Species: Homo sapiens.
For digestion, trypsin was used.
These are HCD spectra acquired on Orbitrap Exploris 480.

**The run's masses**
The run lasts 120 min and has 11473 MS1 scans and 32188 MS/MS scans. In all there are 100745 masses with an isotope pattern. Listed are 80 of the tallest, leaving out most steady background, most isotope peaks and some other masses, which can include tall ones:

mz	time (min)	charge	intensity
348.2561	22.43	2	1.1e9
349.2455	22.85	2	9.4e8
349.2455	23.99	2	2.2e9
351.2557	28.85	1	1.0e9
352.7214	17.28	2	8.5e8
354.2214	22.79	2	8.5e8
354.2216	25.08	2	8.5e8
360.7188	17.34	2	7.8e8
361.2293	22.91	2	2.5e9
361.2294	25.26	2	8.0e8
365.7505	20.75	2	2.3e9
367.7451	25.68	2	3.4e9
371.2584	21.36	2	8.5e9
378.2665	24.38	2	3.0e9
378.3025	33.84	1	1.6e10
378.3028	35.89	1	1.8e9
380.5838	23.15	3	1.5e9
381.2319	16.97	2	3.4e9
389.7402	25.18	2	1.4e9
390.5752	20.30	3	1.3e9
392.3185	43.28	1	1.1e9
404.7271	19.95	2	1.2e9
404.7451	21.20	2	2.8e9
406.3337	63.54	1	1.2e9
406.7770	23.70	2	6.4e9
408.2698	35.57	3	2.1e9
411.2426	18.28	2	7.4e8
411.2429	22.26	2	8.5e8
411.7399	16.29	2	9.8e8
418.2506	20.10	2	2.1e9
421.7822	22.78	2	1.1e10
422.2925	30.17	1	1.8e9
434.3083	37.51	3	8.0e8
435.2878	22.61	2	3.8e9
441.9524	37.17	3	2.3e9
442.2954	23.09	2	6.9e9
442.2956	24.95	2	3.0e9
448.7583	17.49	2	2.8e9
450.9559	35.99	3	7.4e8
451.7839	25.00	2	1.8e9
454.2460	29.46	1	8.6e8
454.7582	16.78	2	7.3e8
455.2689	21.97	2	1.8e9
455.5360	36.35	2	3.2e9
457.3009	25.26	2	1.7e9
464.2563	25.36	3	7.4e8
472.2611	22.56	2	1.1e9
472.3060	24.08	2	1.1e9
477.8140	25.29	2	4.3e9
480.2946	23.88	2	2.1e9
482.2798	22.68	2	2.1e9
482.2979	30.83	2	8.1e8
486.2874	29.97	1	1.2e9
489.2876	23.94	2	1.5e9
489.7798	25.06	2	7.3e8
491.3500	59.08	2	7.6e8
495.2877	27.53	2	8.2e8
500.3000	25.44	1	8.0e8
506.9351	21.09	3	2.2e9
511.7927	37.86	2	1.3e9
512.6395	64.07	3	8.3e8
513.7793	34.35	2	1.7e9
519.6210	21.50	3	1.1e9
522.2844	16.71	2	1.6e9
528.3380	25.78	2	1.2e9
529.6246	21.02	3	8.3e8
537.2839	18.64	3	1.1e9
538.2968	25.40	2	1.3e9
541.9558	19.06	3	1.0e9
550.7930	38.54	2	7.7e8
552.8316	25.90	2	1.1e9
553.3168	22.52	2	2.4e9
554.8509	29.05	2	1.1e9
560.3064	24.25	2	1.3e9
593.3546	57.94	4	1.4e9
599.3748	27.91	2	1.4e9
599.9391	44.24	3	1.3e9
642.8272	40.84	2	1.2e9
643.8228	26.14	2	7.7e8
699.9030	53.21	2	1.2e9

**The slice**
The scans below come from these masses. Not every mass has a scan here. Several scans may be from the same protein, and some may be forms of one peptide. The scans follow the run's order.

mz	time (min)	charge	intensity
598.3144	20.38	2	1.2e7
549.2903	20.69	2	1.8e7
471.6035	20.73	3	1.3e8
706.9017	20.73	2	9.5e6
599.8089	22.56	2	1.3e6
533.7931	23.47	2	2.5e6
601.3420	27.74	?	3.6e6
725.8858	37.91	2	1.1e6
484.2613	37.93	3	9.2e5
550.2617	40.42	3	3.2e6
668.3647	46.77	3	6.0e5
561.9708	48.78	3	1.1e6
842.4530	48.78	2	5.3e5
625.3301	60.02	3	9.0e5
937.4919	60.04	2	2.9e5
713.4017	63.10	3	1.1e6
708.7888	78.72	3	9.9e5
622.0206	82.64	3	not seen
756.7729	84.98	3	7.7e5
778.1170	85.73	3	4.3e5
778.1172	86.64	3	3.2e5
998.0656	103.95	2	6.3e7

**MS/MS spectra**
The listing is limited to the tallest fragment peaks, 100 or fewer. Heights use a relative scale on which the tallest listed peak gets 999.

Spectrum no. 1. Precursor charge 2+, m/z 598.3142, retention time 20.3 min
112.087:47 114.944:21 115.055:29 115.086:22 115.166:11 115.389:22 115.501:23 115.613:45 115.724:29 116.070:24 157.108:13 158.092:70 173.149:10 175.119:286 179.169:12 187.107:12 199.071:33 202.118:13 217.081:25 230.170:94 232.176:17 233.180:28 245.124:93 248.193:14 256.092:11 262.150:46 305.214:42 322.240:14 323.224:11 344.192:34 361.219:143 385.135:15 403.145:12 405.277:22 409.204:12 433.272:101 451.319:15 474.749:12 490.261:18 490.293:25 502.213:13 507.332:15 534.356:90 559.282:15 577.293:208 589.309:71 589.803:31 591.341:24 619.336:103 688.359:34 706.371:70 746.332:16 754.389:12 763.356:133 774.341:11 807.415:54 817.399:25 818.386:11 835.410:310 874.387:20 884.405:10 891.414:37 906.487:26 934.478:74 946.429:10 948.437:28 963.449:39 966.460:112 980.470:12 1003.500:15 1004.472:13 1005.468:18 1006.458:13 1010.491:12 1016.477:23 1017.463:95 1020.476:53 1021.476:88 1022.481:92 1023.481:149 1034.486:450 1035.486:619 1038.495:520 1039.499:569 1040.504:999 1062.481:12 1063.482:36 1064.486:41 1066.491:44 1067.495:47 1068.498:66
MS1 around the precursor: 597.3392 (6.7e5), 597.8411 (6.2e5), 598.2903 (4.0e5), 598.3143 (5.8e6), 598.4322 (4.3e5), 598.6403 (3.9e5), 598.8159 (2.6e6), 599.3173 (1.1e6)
Possible identities:
#1 [TMTpro]-QGESEVSR (prob. 99%)
Annotation: {"175.119": "y1+", "262.150": "y2+", "361.219": "y3+", "490.261": "y4+", "577.293": "y5+", "763.356": "y7+", "433.272": "b1+", "490.293": "b2+", "619.336": "b3+", "706.371": "b4+", "835.410": "b5+", "934.478": "b6+", "157.108": "y1-H2O+", "158.092": "y1-NH3+", "245.124": "y2-NH3+", "344.192": "y3-NH3+", "559.282": "y5-H2O+", "746.332": "y7-NH3+", "688.359": "b4-H2O+", "817.399": "b5-H2O+", "818.386": "b5-NH3+", "1003.500": "b7-H2O+", "405.277": "a1+", "591.341": "a3+", "807.415": "a5+", "906.487": "a6+", "589.309": "p-H2O++", "589.803": "p-NH3++", "403.145": "int. GESE", "112.087": "immonium R-NH3", "305.214": "intact tag"}

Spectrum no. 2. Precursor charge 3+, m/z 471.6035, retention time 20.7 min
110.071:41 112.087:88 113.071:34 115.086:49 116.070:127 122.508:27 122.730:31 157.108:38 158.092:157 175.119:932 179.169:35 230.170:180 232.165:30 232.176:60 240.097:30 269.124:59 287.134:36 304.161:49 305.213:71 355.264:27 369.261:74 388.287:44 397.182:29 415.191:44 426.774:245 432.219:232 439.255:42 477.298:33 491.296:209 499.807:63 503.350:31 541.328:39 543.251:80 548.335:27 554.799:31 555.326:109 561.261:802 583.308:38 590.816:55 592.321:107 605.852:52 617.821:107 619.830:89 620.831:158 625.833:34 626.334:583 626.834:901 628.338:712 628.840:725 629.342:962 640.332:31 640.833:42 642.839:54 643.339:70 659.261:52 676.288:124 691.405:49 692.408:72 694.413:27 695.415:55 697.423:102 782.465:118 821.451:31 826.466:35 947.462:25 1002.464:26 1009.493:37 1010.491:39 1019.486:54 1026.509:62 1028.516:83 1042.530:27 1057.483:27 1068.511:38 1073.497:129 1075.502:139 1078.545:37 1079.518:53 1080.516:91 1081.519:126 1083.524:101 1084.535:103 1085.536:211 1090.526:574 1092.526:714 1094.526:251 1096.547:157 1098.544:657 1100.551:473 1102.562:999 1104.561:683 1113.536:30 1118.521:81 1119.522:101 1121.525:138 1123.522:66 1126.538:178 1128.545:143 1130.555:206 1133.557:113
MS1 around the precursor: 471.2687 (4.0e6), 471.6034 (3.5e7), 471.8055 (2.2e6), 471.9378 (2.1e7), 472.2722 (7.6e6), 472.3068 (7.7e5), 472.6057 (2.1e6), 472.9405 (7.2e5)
Possible identities:
#1 [TMTpro]-K[TMTpro]DEAGER (prob. 98%)
Annotation: {"175.119": "y1+", "304.161": "y2+", "432.219": "y4+", "561.261": "y5+", "676.288": "y6+", "369.261": "b1++", "426.774": "b2++", "491.296": "b3++", "555.326": "b5++", "157.108": "y1-H2O+", "158.092": "y1-NH3+", "287.134": "y2-NH3+", "415.191": "y4-NH3+", "543.251": "y5-H2O+", "659.261": "y6-NH3+", "112.087": "immonium R-NH3", "305.213": "intact tag"}

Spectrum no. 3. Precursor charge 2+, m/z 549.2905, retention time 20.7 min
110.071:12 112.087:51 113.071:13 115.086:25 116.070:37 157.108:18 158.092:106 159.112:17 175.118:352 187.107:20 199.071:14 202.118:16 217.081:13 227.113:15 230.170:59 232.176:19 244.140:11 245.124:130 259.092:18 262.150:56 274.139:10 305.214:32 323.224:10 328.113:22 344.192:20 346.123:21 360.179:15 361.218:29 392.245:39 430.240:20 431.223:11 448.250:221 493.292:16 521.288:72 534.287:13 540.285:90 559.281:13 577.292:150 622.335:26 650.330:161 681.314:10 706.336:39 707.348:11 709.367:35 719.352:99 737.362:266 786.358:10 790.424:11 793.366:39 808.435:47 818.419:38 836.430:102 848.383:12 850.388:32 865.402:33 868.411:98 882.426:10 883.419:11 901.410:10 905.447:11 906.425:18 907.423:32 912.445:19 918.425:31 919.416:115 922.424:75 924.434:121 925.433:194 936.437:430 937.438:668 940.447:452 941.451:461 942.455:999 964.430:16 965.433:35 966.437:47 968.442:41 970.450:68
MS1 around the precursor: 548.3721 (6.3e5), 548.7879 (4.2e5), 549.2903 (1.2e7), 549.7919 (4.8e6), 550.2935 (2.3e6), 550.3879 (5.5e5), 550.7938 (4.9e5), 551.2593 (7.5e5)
Possible identities:
#1 [TMTpro]-SEESVSR (prob. 99%)
Annotation: {"175.118": "y1+", "262.150": "y2+", "361.218": "y3+", "448.250": "y4+", "577.292": "y5+", "706.336": "y6+", "392.245": "b1+", "521.288": "b2+", "650.330": "b3+", "737.362": "b4+", "836.430": "b5+", "157.108": "y1-H2O+", "158.092": "y1-NH3+", "244.140": "y2-H2O+", "245.124": "y2-NH3+", "344.192": "y3-NH3+", "430.240": "y4-H2O+", "431.223": "y4-NH3+", "559.281": "y5-H2O+", "719.352": "b4-H2O+", "818.419": "b5-H2O+", "905.447": "b6-H2O+", "493.292": "a2+", "622.335": "a3+", "709.367": "a4+", "808.435": "a5+", "540.285": "p-H2O++", "274.139": "int. SVS", "328.113": "int. EES-H2O", "346.123": "int. EES", "112.087": "immonium R-NH3", "305.214": "intact tag"}

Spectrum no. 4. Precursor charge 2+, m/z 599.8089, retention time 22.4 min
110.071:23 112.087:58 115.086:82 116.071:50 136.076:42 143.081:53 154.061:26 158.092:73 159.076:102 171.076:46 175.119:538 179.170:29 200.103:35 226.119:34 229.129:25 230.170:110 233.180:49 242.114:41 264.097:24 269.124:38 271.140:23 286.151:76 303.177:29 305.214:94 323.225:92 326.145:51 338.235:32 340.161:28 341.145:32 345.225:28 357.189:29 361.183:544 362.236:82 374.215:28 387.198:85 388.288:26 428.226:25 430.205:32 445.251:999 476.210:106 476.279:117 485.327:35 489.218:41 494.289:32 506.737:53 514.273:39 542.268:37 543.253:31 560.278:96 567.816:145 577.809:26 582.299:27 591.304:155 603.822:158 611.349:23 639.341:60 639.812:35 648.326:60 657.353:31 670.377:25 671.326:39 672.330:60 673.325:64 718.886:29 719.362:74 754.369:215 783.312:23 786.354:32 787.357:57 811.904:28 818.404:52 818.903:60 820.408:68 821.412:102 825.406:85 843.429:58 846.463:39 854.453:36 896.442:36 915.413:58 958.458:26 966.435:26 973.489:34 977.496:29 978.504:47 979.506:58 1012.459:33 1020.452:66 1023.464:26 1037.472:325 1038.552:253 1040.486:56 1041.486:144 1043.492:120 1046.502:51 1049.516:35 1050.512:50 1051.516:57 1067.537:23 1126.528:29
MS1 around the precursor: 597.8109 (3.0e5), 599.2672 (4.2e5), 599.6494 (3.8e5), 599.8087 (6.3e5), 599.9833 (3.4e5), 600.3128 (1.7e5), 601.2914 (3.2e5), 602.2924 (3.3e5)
Possible identities:
#1 [TMTpro]-GNYDAAQR (prob. 99%)
Annotation: {"175.119": "y1+", "303.177": "y2+", "374.215": "y3+", "445.251": "y4+", "560.278": "y5+", "362.236": "b1+", "476.279": "b2+", "639.341": "b3+", "754.369": "b4+", "825.406": "b5+", "896.442": "b6+", "158.092": "y1-NH3+", "286.151": "y2-NH3+", "357.189": "y3-NH3+", "428.226": "y4-NH3+", "542.268": "y5-H2O+", "543.253": "y5-NH3+", "611.349": "a3+", "271.140": "int. AAQ", "112.087": "immonium R-NH3", "136.076": "immonium Y", "305.214": "intact tag"}

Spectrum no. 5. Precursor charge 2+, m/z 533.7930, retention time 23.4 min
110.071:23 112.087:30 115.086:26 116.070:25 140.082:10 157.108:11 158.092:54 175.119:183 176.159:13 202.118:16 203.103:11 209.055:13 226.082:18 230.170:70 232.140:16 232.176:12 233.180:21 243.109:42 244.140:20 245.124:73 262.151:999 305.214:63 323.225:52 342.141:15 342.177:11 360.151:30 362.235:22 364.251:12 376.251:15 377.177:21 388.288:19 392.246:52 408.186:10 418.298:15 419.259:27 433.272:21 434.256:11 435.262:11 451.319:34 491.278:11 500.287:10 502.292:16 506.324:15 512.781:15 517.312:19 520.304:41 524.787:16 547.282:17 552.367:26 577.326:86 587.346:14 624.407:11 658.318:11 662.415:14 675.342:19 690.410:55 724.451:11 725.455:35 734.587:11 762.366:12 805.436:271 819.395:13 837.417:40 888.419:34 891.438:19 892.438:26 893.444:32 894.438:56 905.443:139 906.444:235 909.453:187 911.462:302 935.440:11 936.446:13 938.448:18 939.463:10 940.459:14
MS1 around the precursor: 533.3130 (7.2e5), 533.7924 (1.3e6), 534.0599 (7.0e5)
Possible identities:
#1 [TMTpro]-SQGLDSR (prob. 98%)
Annotation: {"175.119": "y1+", "262.151": "y2+", "377.177": "y3+", "547.282": "y5+", "675.342": "y6+", "392.246": "b1+", "520.304": "b2+", "577.326": "b3+", "690.410": "b4+", "805.436": "b5+", "157.108": "y1-H2O+", "158.092": "y1-NH3+", "244.140": "y2-H2O+", "245.124": "y2-NH3+", "360.151": "y3-NH3+", "658.318": "y6-NH3+", "502.292": "b2-H2O+", "364.251": "a1+", "662.415": "a4+", "524.787": "p-H2O++", "112.087": "immonium R-NH3", "305.214": "intact tag"}

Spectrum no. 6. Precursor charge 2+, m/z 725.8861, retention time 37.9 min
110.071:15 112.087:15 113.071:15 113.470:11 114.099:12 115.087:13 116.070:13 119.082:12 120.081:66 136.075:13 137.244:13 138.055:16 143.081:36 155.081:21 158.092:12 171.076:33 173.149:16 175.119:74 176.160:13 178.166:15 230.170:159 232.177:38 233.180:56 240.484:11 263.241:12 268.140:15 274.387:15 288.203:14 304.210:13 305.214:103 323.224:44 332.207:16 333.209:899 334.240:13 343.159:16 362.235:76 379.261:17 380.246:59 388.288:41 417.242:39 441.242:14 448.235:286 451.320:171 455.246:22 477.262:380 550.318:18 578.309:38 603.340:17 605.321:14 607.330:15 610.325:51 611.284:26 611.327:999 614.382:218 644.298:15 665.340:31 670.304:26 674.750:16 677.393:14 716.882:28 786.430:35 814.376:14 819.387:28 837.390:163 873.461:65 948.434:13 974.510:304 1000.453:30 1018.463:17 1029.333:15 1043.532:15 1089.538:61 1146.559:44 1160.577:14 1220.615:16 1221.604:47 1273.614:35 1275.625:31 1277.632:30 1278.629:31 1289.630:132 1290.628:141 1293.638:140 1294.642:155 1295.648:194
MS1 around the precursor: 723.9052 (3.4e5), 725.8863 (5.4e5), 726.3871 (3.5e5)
Possible identities:
#1 [TMTpro]-GDTSGDYK[TMTpro] (prob. 99%)
Annotation: {"451.320": "y1+", "614.382": "y2+", "786.430": "y4+", "873.461": "y5+", "974.510": "y6+", "1089.538": "y7+", "362.235": "b1+", "477.262": "b2+", "578.309": "b3+", "665.340": "b4+", "837.390": "b6+", "1000.453": "b7+", "819.387": "b6-H2O+", "334.240": "a1+", "550.318": "a3+", "716.882": "p-H2O++", "136.075": "immonium Y", "305.214": "intact tag"}

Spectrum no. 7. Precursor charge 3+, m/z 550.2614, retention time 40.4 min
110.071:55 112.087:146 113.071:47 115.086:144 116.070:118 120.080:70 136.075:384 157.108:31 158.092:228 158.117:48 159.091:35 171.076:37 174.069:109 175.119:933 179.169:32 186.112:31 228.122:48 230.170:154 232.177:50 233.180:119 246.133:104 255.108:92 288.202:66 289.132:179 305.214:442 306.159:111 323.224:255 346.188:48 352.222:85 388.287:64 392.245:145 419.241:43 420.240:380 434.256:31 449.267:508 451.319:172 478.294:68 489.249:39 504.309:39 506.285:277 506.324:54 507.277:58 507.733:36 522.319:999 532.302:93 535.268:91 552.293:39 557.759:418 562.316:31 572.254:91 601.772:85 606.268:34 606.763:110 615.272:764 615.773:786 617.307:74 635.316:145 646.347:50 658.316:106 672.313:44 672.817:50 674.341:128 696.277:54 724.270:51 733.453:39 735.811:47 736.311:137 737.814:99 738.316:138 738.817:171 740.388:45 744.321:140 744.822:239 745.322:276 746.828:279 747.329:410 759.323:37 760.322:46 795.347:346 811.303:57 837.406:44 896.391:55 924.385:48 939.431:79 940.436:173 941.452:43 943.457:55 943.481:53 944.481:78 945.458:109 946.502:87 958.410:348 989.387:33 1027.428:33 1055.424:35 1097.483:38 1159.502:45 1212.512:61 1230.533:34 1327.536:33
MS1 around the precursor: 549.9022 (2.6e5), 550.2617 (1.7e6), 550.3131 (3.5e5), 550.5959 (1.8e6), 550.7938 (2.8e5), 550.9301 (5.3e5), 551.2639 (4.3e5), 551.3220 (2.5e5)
Possible identities:
#1 [TMTpro]-DDRYC[Carbamidomethyl]ESIMR (prob. 99%)
Annotation: {"175.119": "y1+", "306.159": "y2+", "419.241": "y3+", "635.316": "y5+", "795.347": "y6+", "958.410": "y7+", "557.759": "y8++", "615.272": "y9++", "420.240": "b1+", "535.268": "b2+", "346.188": "b3++", "507.733": "b5++", "572.254": "b6++", "1230.533": "b7+", "615.773": "b7++", "672.313": "b8++", "157.108": "y1-H2O+", "158.092": "y1-NH3+", "289.132": "y2-NH3+", "489.249": "y4-NH3+", "617.307": "y5-H2O+", "1097.483": "y8-NH3+", "606.268": "y9-H2O++", "674.341": "b3-NH3+", "837.406": "b4-NH3+", "606.763": "b7-H2O++", "392.245": "a1+", "507.277": "a2+", "112.087": "immonium R-NH3", "136.075": "immonium Y", "305.214": "intact tag", "672.817": "b8++ 13C"}

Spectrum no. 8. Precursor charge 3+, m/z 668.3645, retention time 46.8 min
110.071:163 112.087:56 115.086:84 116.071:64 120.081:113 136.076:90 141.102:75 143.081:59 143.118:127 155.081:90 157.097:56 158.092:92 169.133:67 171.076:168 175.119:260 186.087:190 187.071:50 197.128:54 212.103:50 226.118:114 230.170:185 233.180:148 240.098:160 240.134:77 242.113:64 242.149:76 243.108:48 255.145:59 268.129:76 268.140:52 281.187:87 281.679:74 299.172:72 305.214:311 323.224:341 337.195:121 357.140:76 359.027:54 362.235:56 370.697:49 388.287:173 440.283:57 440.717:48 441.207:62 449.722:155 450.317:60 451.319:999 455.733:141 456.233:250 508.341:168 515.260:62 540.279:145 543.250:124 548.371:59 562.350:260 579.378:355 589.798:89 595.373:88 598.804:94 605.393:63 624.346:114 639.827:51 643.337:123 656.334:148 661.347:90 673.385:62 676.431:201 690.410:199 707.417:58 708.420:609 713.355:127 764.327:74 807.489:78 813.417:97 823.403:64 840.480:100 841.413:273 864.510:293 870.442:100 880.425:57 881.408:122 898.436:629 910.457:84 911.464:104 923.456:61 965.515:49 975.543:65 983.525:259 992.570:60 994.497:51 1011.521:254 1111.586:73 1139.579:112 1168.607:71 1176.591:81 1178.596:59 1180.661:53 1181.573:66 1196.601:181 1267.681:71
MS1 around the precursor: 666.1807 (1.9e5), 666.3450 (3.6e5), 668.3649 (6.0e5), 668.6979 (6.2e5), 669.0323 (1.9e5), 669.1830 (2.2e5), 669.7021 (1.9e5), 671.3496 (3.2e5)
Possible identities:
#1 QREELGQGLQGVEQK[TMTpro] (prob. 99%)
Annotation: {"451.319": "y1+", "579.378": "y2+", "708.420": "y3+", "807.489": "y4+", "864.510": "y5+", "992.570": "y6+", "543.250": "b4+", "656.334": "b5+", "713.355": "b6+", "841.413": "b7+", "898.436": "b8+", "449.722": "b8++", "1011.521": "b9+", "1139.579": "b10+", "1196.601": "b11+", "598.804": "b11++", "562.350": "y2-NH3+", "281.679": "y2-NH3++", "690.410": "y3-H2O+", "975.543": "y6-NH3+", "268.140": "b2-NH3+", "823.403": "b7-H2O+", "880.425": "b8-H2O+", "881.408": "b8-NH3+", "440.717": "b8-H2O++", "441.207": "b8-NH3++", "994.497": "b9-NH3+", "1178.596": "b11-H2O+", "589.798": "b11-H2O++", "639.827": "b12-NH3++", "515.260": "a4+", "813.417": "a7+", "870.442": "a8+", "983.525": "a9+", "1111.586": "a10+", "1168.607": "a11+", "157.097": "int. GV", "158.092": "int. GQ-CO", "186.087": "int. GQ", "242.149": "int. LQ", "243.108": "int. GQG", "299.172": "int. LGQ", "112.087": "immonium R-NH3", "305.214": "intact tag"}

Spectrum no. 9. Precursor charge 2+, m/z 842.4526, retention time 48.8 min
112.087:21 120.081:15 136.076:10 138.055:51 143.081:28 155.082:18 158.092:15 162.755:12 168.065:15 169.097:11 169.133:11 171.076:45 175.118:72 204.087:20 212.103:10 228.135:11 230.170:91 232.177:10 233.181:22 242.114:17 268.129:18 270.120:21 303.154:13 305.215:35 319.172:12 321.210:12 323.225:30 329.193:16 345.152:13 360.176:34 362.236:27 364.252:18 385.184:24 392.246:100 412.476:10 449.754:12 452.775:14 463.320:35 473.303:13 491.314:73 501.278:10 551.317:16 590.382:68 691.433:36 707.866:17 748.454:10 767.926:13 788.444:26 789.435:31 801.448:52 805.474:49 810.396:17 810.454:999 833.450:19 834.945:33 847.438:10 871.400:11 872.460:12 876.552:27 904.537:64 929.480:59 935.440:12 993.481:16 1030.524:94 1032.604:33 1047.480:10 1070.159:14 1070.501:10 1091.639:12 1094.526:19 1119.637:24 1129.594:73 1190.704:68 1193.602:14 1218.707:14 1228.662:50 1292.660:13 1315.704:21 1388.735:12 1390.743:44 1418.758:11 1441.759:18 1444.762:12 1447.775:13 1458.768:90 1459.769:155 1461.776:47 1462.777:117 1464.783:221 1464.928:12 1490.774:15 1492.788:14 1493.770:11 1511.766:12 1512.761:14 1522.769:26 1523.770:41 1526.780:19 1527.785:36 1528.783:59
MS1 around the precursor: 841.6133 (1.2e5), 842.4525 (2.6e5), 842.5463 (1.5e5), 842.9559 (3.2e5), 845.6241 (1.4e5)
Possible identities:
#1 [TMTpro]-SVVTGGVQSVM[Oxidation]GSR (prob. 99%)
Annotation: {"175.118": "y1+", "319.172": "y3+", "993.481": "y10+", "1094.526": "y11+", "1193.602": "y12+", "1292.660": "y13+", "392.246": "b1+", "491.314": "b2+", "590.382": "b3+", "691.433": "b4+", "748.454": "b5+", "805.474": "b6+", "904.537": "b7+", "1032.604": "b8+", "1119.637": "b9+", "1218.707": "b10+", "158.092": "y1-NH3+", "501.278": "y5-CH4SO+", "872.460": "y9-CH4SO+", "929.480": "y10-CH4SO+", "1030.524": "y11-CH4SO+", "1129.594": "y12-CH4SO+", "1228.662": "y13-CH4SO+", "473.303": "b2-H2O+", "364.252": "a1+", "463.320": "a2+", "876.552": "a7+", "1091.639": "a9+", "1190.704": "a10+", "810.454": "p-CH4SO++", "833.450": "p-H2O++", "112.087": "immonium R-NH3", "305.215": "intact tag"}

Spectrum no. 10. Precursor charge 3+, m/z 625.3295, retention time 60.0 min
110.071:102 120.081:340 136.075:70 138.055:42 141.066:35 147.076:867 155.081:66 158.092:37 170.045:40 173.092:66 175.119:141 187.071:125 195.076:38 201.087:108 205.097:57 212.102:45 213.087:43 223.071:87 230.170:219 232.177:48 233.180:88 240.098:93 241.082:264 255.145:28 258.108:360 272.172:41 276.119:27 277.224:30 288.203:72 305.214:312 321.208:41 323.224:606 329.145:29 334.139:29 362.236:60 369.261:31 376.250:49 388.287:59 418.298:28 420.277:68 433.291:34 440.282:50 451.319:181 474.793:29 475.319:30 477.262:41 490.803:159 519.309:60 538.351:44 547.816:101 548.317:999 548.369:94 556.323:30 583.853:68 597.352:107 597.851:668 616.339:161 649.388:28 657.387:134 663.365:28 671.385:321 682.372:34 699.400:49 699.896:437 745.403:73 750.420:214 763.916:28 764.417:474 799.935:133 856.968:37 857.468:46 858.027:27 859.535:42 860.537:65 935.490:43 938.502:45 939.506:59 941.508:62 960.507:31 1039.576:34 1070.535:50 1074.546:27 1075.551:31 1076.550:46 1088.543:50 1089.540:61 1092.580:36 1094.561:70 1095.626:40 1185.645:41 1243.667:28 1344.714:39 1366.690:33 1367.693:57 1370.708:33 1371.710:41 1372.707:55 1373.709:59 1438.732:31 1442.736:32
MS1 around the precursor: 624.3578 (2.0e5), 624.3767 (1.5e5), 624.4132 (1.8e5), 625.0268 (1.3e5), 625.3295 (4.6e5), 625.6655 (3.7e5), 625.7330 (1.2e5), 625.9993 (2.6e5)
Possible identities:
#1 [TMTpro]-K[TMTpro]QN[Deamidated]DVFGEAEQ (prob. 90%)
#2 [TMTpro]-K[TMTpro]Q[Deamidated]NDVFGEAEQ (prob. 5%)
Positional isomers that this scan does not fully resolve.
Annotation (top candidate): {"147.076": "y1+", "276.119": "y2+", "369.261": "b1++", "433.291": "b2++", "490.803": "b3++", "1095.626": "b4+", "548.317": "b4++", "597.851": "b5++", "671.385": "b6++", "699.896": "b7++", "764.417": "b8++", "799.935": "b9++", "258.108": "y2-H2O+", "329.145": "y3-H2O+", "173.092": "int. EA-CO", "187.071": "int. GE", "201.087": "int. EA", "205.097": "int. FG", "334.139": "int. FGE", "120.081": "immonium F", "305.214": "intact tag"}

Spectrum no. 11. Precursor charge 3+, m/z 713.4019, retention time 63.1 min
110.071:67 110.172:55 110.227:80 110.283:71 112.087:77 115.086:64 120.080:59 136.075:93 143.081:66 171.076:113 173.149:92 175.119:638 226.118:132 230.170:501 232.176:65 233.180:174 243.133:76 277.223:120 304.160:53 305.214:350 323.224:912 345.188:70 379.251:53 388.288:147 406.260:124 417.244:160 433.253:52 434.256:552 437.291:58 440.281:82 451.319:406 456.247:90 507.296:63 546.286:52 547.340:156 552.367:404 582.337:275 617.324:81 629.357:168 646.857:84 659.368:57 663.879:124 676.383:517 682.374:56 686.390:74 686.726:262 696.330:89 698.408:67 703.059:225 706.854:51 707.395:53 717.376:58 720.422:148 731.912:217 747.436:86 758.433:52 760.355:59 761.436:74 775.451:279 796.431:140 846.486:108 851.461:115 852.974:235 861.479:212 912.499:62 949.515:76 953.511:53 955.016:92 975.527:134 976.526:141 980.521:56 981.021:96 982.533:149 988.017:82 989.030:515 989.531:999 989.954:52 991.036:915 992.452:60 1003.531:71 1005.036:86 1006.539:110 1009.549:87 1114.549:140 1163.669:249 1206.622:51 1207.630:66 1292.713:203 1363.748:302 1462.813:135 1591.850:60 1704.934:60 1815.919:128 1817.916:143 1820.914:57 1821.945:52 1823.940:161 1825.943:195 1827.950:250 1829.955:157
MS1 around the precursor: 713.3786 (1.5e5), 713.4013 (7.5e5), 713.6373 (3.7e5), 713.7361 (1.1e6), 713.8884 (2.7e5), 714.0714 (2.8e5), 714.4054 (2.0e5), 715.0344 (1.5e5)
Possible identities:
#1 [TMTpro]-ELEVAEGGK[TMTpro]AELER (prob. 99%)
Annotation: {"175.119": "y1+", "304.160": "y2+", "417.244": "y3+", "546.286": "y4+", "617.324": "y5+", "1163.669": "y8+", "582.337": "y8++", "1292.713": "y9+", "646.857": "y9++", "1363.748": "y10+", "682.374": "y10++", "1462.813": "y11+", "731.912": "y11++", "1591.850": "y12+", "796.431": "y12++", "1704.934": "y13+", "852.974": "y13++", "434.256": "b1+", "547.340": "b2+", "676.383": "b3+", "775.451": "b4+", "846.486": "b5+", "975.527": "b6+", "761.436": "b9++", "861.479": "b11++", "406.260": "a1+", "707.395": "p-H2O+++", "112.087": "immonium R-NH3", "305.214": "intact tag", "976.526": "b6+ 13C"}

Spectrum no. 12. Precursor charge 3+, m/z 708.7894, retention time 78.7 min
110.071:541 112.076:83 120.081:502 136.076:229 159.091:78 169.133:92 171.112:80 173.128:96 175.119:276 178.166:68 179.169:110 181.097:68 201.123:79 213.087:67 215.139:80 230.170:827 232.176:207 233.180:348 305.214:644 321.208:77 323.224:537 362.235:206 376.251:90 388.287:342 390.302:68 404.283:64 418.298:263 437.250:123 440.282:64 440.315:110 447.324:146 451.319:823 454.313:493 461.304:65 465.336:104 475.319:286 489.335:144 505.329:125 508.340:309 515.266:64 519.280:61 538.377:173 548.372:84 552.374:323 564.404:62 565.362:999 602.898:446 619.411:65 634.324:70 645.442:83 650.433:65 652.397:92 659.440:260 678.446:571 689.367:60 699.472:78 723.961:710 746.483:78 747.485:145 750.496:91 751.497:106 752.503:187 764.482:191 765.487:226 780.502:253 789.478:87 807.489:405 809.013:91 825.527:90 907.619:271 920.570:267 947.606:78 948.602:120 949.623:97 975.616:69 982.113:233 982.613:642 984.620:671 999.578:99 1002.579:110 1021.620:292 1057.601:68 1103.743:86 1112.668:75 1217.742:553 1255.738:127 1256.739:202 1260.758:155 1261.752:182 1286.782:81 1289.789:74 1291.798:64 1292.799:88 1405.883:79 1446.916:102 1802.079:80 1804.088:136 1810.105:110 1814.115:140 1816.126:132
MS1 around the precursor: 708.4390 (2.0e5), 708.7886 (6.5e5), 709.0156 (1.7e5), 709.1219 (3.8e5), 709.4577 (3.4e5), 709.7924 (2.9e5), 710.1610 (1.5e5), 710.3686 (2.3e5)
Possible identities:
#1 [TMTpro]-GIK[TMTpro]PVTLELGGK[TMTpro] (prob. 99%)
Annotation: {"451.319": "y1+", "508.340": "y2+", "565.362": "y3+", "678.446": "y4+", "807.489": "y5+", "920.570": "y6+", "1021.620": "y7+", "1217.742": "y9+", "825.527": "y10++", "362.235": "b1+", "475.319": "b2+", "907.619": "b3+", "454.313": "b3++", "1103.743": "b5+", "552.374": "b5++", "602.898": "b6++", "659.440": "b7++", "1446.916": "b8+", "723.961": "b8++", "780.502": "b9++", "809.013": "b10++", "789.478": "y5-H2O+", "650.433": "b7-H2O++", "447.324": "a2+", "305.214": "intact tag"}

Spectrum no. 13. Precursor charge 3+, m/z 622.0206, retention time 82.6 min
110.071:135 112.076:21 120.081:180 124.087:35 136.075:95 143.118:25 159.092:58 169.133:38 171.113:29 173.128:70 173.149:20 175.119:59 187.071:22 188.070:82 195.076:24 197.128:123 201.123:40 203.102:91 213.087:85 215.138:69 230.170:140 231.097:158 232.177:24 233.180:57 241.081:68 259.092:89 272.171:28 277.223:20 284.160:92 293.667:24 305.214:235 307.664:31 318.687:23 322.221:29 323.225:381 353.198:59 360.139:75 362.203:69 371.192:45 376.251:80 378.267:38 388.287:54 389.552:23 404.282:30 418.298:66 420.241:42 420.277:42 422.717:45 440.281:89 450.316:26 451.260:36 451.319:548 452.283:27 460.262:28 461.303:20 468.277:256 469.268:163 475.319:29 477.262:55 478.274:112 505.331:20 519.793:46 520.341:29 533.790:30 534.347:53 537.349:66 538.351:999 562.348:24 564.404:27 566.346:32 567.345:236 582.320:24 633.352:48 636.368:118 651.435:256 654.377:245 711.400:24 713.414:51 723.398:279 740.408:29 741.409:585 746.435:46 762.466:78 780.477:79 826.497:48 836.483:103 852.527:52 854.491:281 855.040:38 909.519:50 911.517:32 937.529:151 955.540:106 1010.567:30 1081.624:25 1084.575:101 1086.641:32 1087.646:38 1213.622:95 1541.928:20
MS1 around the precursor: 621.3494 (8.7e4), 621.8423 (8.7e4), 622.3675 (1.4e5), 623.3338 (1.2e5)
Possible identities:
#1 [TMTpro]-YVSSLTEEISK[TMTpro] (prob. 99%)
Annotation: {"451.319": "y1+", "538.351": "y2+", "651.435": "y3+", "780.477": "y4+", "909.519": "y5+", "1010.567": "y6+", "468.277": "b1+", "567.345": "b2+", "654.377": "b3+", "741.409": "b4+", "854.491": "b5+", "955.540": "b6+", "1084.575": "b7+", "1213.622": "b8+", "520.341": "y2-H2O+", "762.466": "y4-H2O+", "636.368": "b3-H2O+", "723.398": "b4-H2O+", "836.483": "b5-H2O+", "937.529": "b6-H2O+", "440.281": "a1+", "713.414": "a4+", "826.497": "a5+", "173.128": "int. SL-CO", "197.128": "int. LT-H2O", "201.123": "int. SL", "203.102": "int. TE-CO", "213.087": "int. TE-H2O", "215.138": "int. LT", "231.097": "int. TE", "241.081": "int. EE-H2O", "259.092": "int. EE", "360.139": "int. TEE", "136.075": "immonium Y", "305.214": "intact tag"}

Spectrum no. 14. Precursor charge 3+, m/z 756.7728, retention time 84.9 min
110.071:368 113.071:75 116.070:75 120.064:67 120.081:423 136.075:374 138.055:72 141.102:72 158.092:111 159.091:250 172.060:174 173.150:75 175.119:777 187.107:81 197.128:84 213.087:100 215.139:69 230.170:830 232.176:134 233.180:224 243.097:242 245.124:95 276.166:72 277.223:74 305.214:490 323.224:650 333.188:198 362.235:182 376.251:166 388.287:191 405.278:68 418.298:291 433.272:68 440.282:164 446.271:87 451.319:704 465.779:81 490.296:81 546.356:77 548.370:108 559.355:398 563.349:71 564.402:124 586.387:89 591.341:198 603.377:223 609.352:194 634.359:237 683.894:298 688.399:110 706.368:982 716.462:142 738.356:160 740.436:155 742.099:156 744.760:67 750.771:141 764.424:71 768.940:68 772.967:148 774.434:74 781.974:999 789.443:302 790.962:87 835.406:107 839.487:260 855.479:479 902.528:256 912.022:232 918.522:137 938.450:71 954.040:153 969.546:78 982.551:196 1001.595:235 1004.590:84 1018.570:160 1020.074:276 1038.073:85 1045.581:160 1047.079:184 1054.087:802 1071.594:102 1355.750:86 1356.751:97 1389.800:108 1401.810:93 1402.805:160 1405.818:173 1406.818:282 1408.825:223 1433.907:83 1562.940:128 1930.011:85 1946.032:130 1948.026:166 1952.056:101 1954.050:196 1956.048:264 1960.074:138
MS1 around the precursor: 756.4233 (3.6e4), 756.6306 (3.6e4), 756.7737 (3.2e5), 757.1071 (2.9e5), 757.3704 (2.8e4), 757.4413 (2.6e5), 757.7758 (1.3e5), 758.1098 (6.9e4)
Possible identities:
#1 [TMTpro]-GAGTN[Deamidated]EK[TMTpro]VLTEIIASR (prob. 99%)
Annotation: {"175.119": "y1+", "333.188": "y3+", "446.271": "y4+", "559.355": "y5+", "688.399": "y6+", "789.443": "y7+", "902.528": "y8+", "1001.595": "y9+", "1433.907": "y10+", "1562.940": "y11+", "781.974": "y11++", "839.487": "y12++", "918.522": "y14++", "954.040": "y15++", "362.235": "b1+", "433.272": "b2+", "490.296": "b3+", "591.341": "b4+", "706.368": "b5+", "835.406": "b6+", "634.359": "b7++", "683.894": "b8++", "740.436": "b9++", "790.962": "b10++", "855.479": "b11++", "912.022": "b12++", "158.092": "y1-NH3+", "245.124": "y2-NH3+", "772.967": "y11-H2O++", "405.278": "a2+", "563.349": "a4+", "750.771": "p-H2O+++", "305.214": "intact tag"}

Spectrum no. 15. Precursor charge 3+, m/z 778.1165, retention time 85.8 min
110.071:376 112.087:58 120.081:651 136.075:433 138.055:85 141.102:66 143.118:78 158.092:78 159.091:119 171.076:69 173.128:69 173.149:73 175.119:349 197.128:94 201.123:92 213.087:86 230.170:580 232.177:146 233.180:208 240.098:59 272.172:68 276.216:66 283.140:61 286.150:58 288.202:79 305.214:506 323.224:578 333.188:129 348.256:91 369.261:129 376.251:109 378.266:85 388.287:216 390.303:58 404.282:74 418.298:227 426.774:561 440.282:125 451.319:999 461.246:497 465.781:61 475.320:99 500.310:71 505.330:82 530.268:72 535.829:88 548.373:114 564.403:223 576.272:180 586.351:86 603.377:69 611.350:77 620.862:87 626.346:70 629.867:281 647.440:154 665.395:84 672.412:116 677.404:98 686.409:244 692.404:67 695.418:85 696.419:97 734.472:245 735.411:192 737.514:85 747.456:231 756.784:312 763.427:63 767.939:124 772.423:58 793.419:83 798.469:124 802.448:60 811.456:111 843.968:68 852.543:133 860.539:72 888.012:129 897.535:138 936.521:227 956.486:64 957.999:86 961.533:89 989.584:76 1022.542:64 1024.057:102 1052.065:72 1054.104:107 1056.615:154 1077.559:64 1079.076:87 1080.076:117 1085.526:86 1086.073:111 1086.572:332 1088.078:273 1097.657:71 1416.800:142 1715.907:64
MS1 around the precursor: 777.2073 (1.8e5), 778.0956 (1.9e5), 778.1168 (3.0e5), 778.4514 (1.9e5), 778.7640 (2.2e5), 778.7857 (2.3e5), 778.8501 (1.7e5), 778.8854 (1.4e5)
Possible identities:
#1 [TMTpro]-K[TMTpro]N[Deamidated]FATSLYSM[Oxidation]IK[TMTpro] (prob. 99%)
Annotation: {"451.319": "y1+", "564.403": "y2+", "798.469": "y4+", "961.533": "y5+", "737.514": "b1+", "369.261": "b1++", "852.543": "b2+", "426.774": "b2++", "500.310": "b3++", "535.829": "b4++", "586.351": "b5++", "629.867": "b6++", "686.409": "b7++", "767.939": "b8++", "811.456": "b9++", "647.440": "y3-CH4SO+", "734.472": "y4-CH4SO+", "897.535": "y5-CH4SO+", "1056.615": "y6-H2O+", "1097.657": "y7-CH4SO+", "1416.800": "y10-CH4SO+", "620.862": "b6-H2O++", "677.404": "b7-H2O++", "802.448": "b9-H2O++", "756.784": "p-CH4SO+++", "120.081": "immonium F", "136.075": "immonium Y", "305.214": "intact tag"}

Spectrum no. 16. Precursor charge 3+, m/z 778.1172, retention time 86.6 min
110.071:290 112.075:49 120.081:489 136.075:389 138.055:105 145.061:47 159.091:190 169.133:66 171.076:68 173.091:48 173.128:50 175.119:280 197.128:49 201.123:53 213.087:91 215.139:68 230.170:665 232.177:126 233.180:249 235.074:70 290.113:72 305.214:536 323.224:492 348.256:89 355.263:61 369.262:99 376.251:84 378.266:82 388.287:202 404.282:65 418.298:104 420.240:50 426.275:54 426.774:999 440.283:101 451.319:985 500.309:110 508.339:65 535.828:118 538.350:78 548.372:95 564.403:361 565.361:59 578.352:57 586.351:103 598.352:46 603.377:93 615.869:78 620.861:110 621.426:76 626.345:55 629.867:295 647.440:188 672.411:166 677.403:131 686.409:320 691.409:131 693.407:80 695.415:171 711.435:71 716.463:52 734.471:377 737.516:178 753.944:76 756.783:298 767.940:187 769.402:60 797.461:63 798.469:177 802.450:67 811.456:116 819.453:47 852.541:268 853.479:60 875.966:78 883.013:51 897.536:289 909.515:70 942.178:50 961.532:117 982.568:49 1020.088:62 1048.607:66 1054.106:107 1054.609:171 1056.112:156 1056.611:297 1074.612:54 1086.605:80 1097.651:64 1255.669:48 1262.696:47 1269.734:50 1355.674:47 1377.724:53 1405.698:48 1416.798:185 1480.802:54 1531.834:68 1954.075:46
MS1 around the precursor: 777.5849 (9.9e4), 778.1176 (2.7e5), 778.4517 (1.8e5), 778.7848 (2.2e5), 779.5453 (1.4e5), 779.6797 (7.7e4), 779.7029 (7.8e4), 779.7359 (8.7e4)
The same precursor as scan 15. The peaks in common include that scan's b6++, b7++, b8++, b9++, y1+, y2+, y4+ and y5+.
Possible identities:
#1 [TMTpro]-K[TMTpro]N[Deamidated]FATSLYSM[Oxidation]IK[TMTpro] (prob. 99%)
Annotation: {"451.319": "y1+", "564.403": "y2+", "711.435": "y3+", "798.469": "y4+", "961.532": "y5+", "1074.612": "y6+", "1262.696": "y8+", "1480.802": "y10+", "737.516": "b1+", "369.262": "b1++", "852.541": "b2+", "426.774": "b2++", "500.309": "b3++", "535.828": "b4++", "586.351": "b5++", "629.867": "b6++", "686.409": "b7++", "767.940": "b8++", "811.456": "b9++", "647.440": "y3-CH4SO+", "734.471": "y4-CH4SO+", "897.536": "y5-CH4SO+", "1056.611": "y6-H2O+", "1097.651": "y7-CH4SO+", "1269.734": "y9-CH4SO+", "1416.798": "y10-CH4SO+", "1531.834": "y11-CH4SO+", "620.861": "b6-H2O++", "677.403": "b7-H2O++", "802.450": "b9-H2O++", "875.966": "b10-H2O++", "756.783": "p-CH4SO+++", "173.091": "int. AT", "173.128": "int. SL-CO", "201.123": "int. SL", "235.074": "int. SM[Oxidation]", "120.081": "immonium F", "136.075": "immonium Y", "305.214": "intact tag"}

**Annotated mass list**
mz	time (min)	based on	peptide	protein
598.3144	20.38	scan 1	[TMTpro]-QGESEVSR	CKAP4
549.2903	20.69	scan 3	[TMTpro]-SEESVSR	CKAP4
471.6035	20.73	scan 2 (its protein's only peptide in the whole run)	[TMTpro]-K[TMTpro]DEAGER	PMFBP1 (rests on one peptide)
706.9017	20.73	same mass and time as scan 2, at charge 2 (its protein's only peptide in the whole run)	[TMTpro]-K[TMTpro]DEAGER	PMFBP1 (rests on one peptide)
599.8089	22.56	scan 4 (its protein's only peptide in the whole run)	[TMTpro]-GNYDAAQR	SAA4 (rests on one peptide)
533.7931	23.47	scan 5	[TMTpro]-SQGLDSR	CKAP4
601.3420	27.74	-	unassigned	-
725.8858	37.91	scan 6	[TMTpro]-GDTSGDYK[TMTpro]	ANXA5
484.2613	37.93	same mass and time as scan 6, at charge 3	[TMTpro]-GDTSGDYK[TMTpro]	ANXA5
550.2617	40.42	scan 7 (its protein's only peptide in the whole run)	[TMTpro]-DDRYC[Carbamidomethyl]ESIMR	ANG (rests on one peptide)
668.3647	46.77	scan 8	QREELGQGLQGVEQK[TMTpro]	CKAP4
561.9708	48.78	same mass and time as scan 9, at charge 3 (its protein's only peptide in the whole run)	[TMTpro]-SVVTGGVQSVM[Oxidation]GSR	PLIN3 (rests on one peptide)
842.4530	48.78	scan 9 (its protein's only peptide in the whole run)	[TMTpro]-SVVTGGVQSVM[Oxidation]GSR	PLIN3 (rests on one peptide)
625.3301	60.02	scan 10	[TMTpro]-K[TMTpro]QN[Deamidated]DVFGEAEQ (site uncertain)	GDI1
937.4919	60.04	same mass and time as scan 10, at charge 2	[TMTpro]-K[TMTpro]QN[Deamidated]DVFGEAEQ (site uncertain)	GDI1
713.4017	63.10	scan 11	[TMTpro]-ELEVAEGGK[TMTpro]AELER	CDC37
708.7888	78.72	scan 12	[TMTpro]-GIK[TMTpro]PVTLELGGK[TMTpro]	ALDH9A1
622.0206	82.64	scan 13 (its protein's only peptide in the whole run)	[TMTpro]-YVSSLTEEISK[TMTpro]	LMAN1 (rests on one peptide)
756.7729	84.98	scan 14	[TMTpro]-GAGTN[Deamidated]EK[TMTpro]VLTEIIASR	ANXA5
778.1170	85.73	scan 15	[TMTpro]-K[TMTpro]N[Deamidated]FATSLYSM[Oxidation]IK[TMTpro]	ANXA5
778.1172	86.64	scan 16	[TMTpro]-K[TMTpro]N[Deamidated]FATSLYSM[Oxidation]IK[TMTpro]	ANXA5
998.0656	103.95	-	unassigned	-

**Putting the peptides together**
- Scans 1, 3, 5 and 8: 4 peptides of Cytoskeleton-associated protein 4 (CKAP4, Q07065). These scans cover residues 147-161, 192-199, 359-365 and 406-412 of its 602 residues.
- Scans 6, 14, 15 and 16: 3 peptides of Annexin A5 (ANXA5, P08758). These scans cover residues 102-117 and 290-309 of its 320 residues.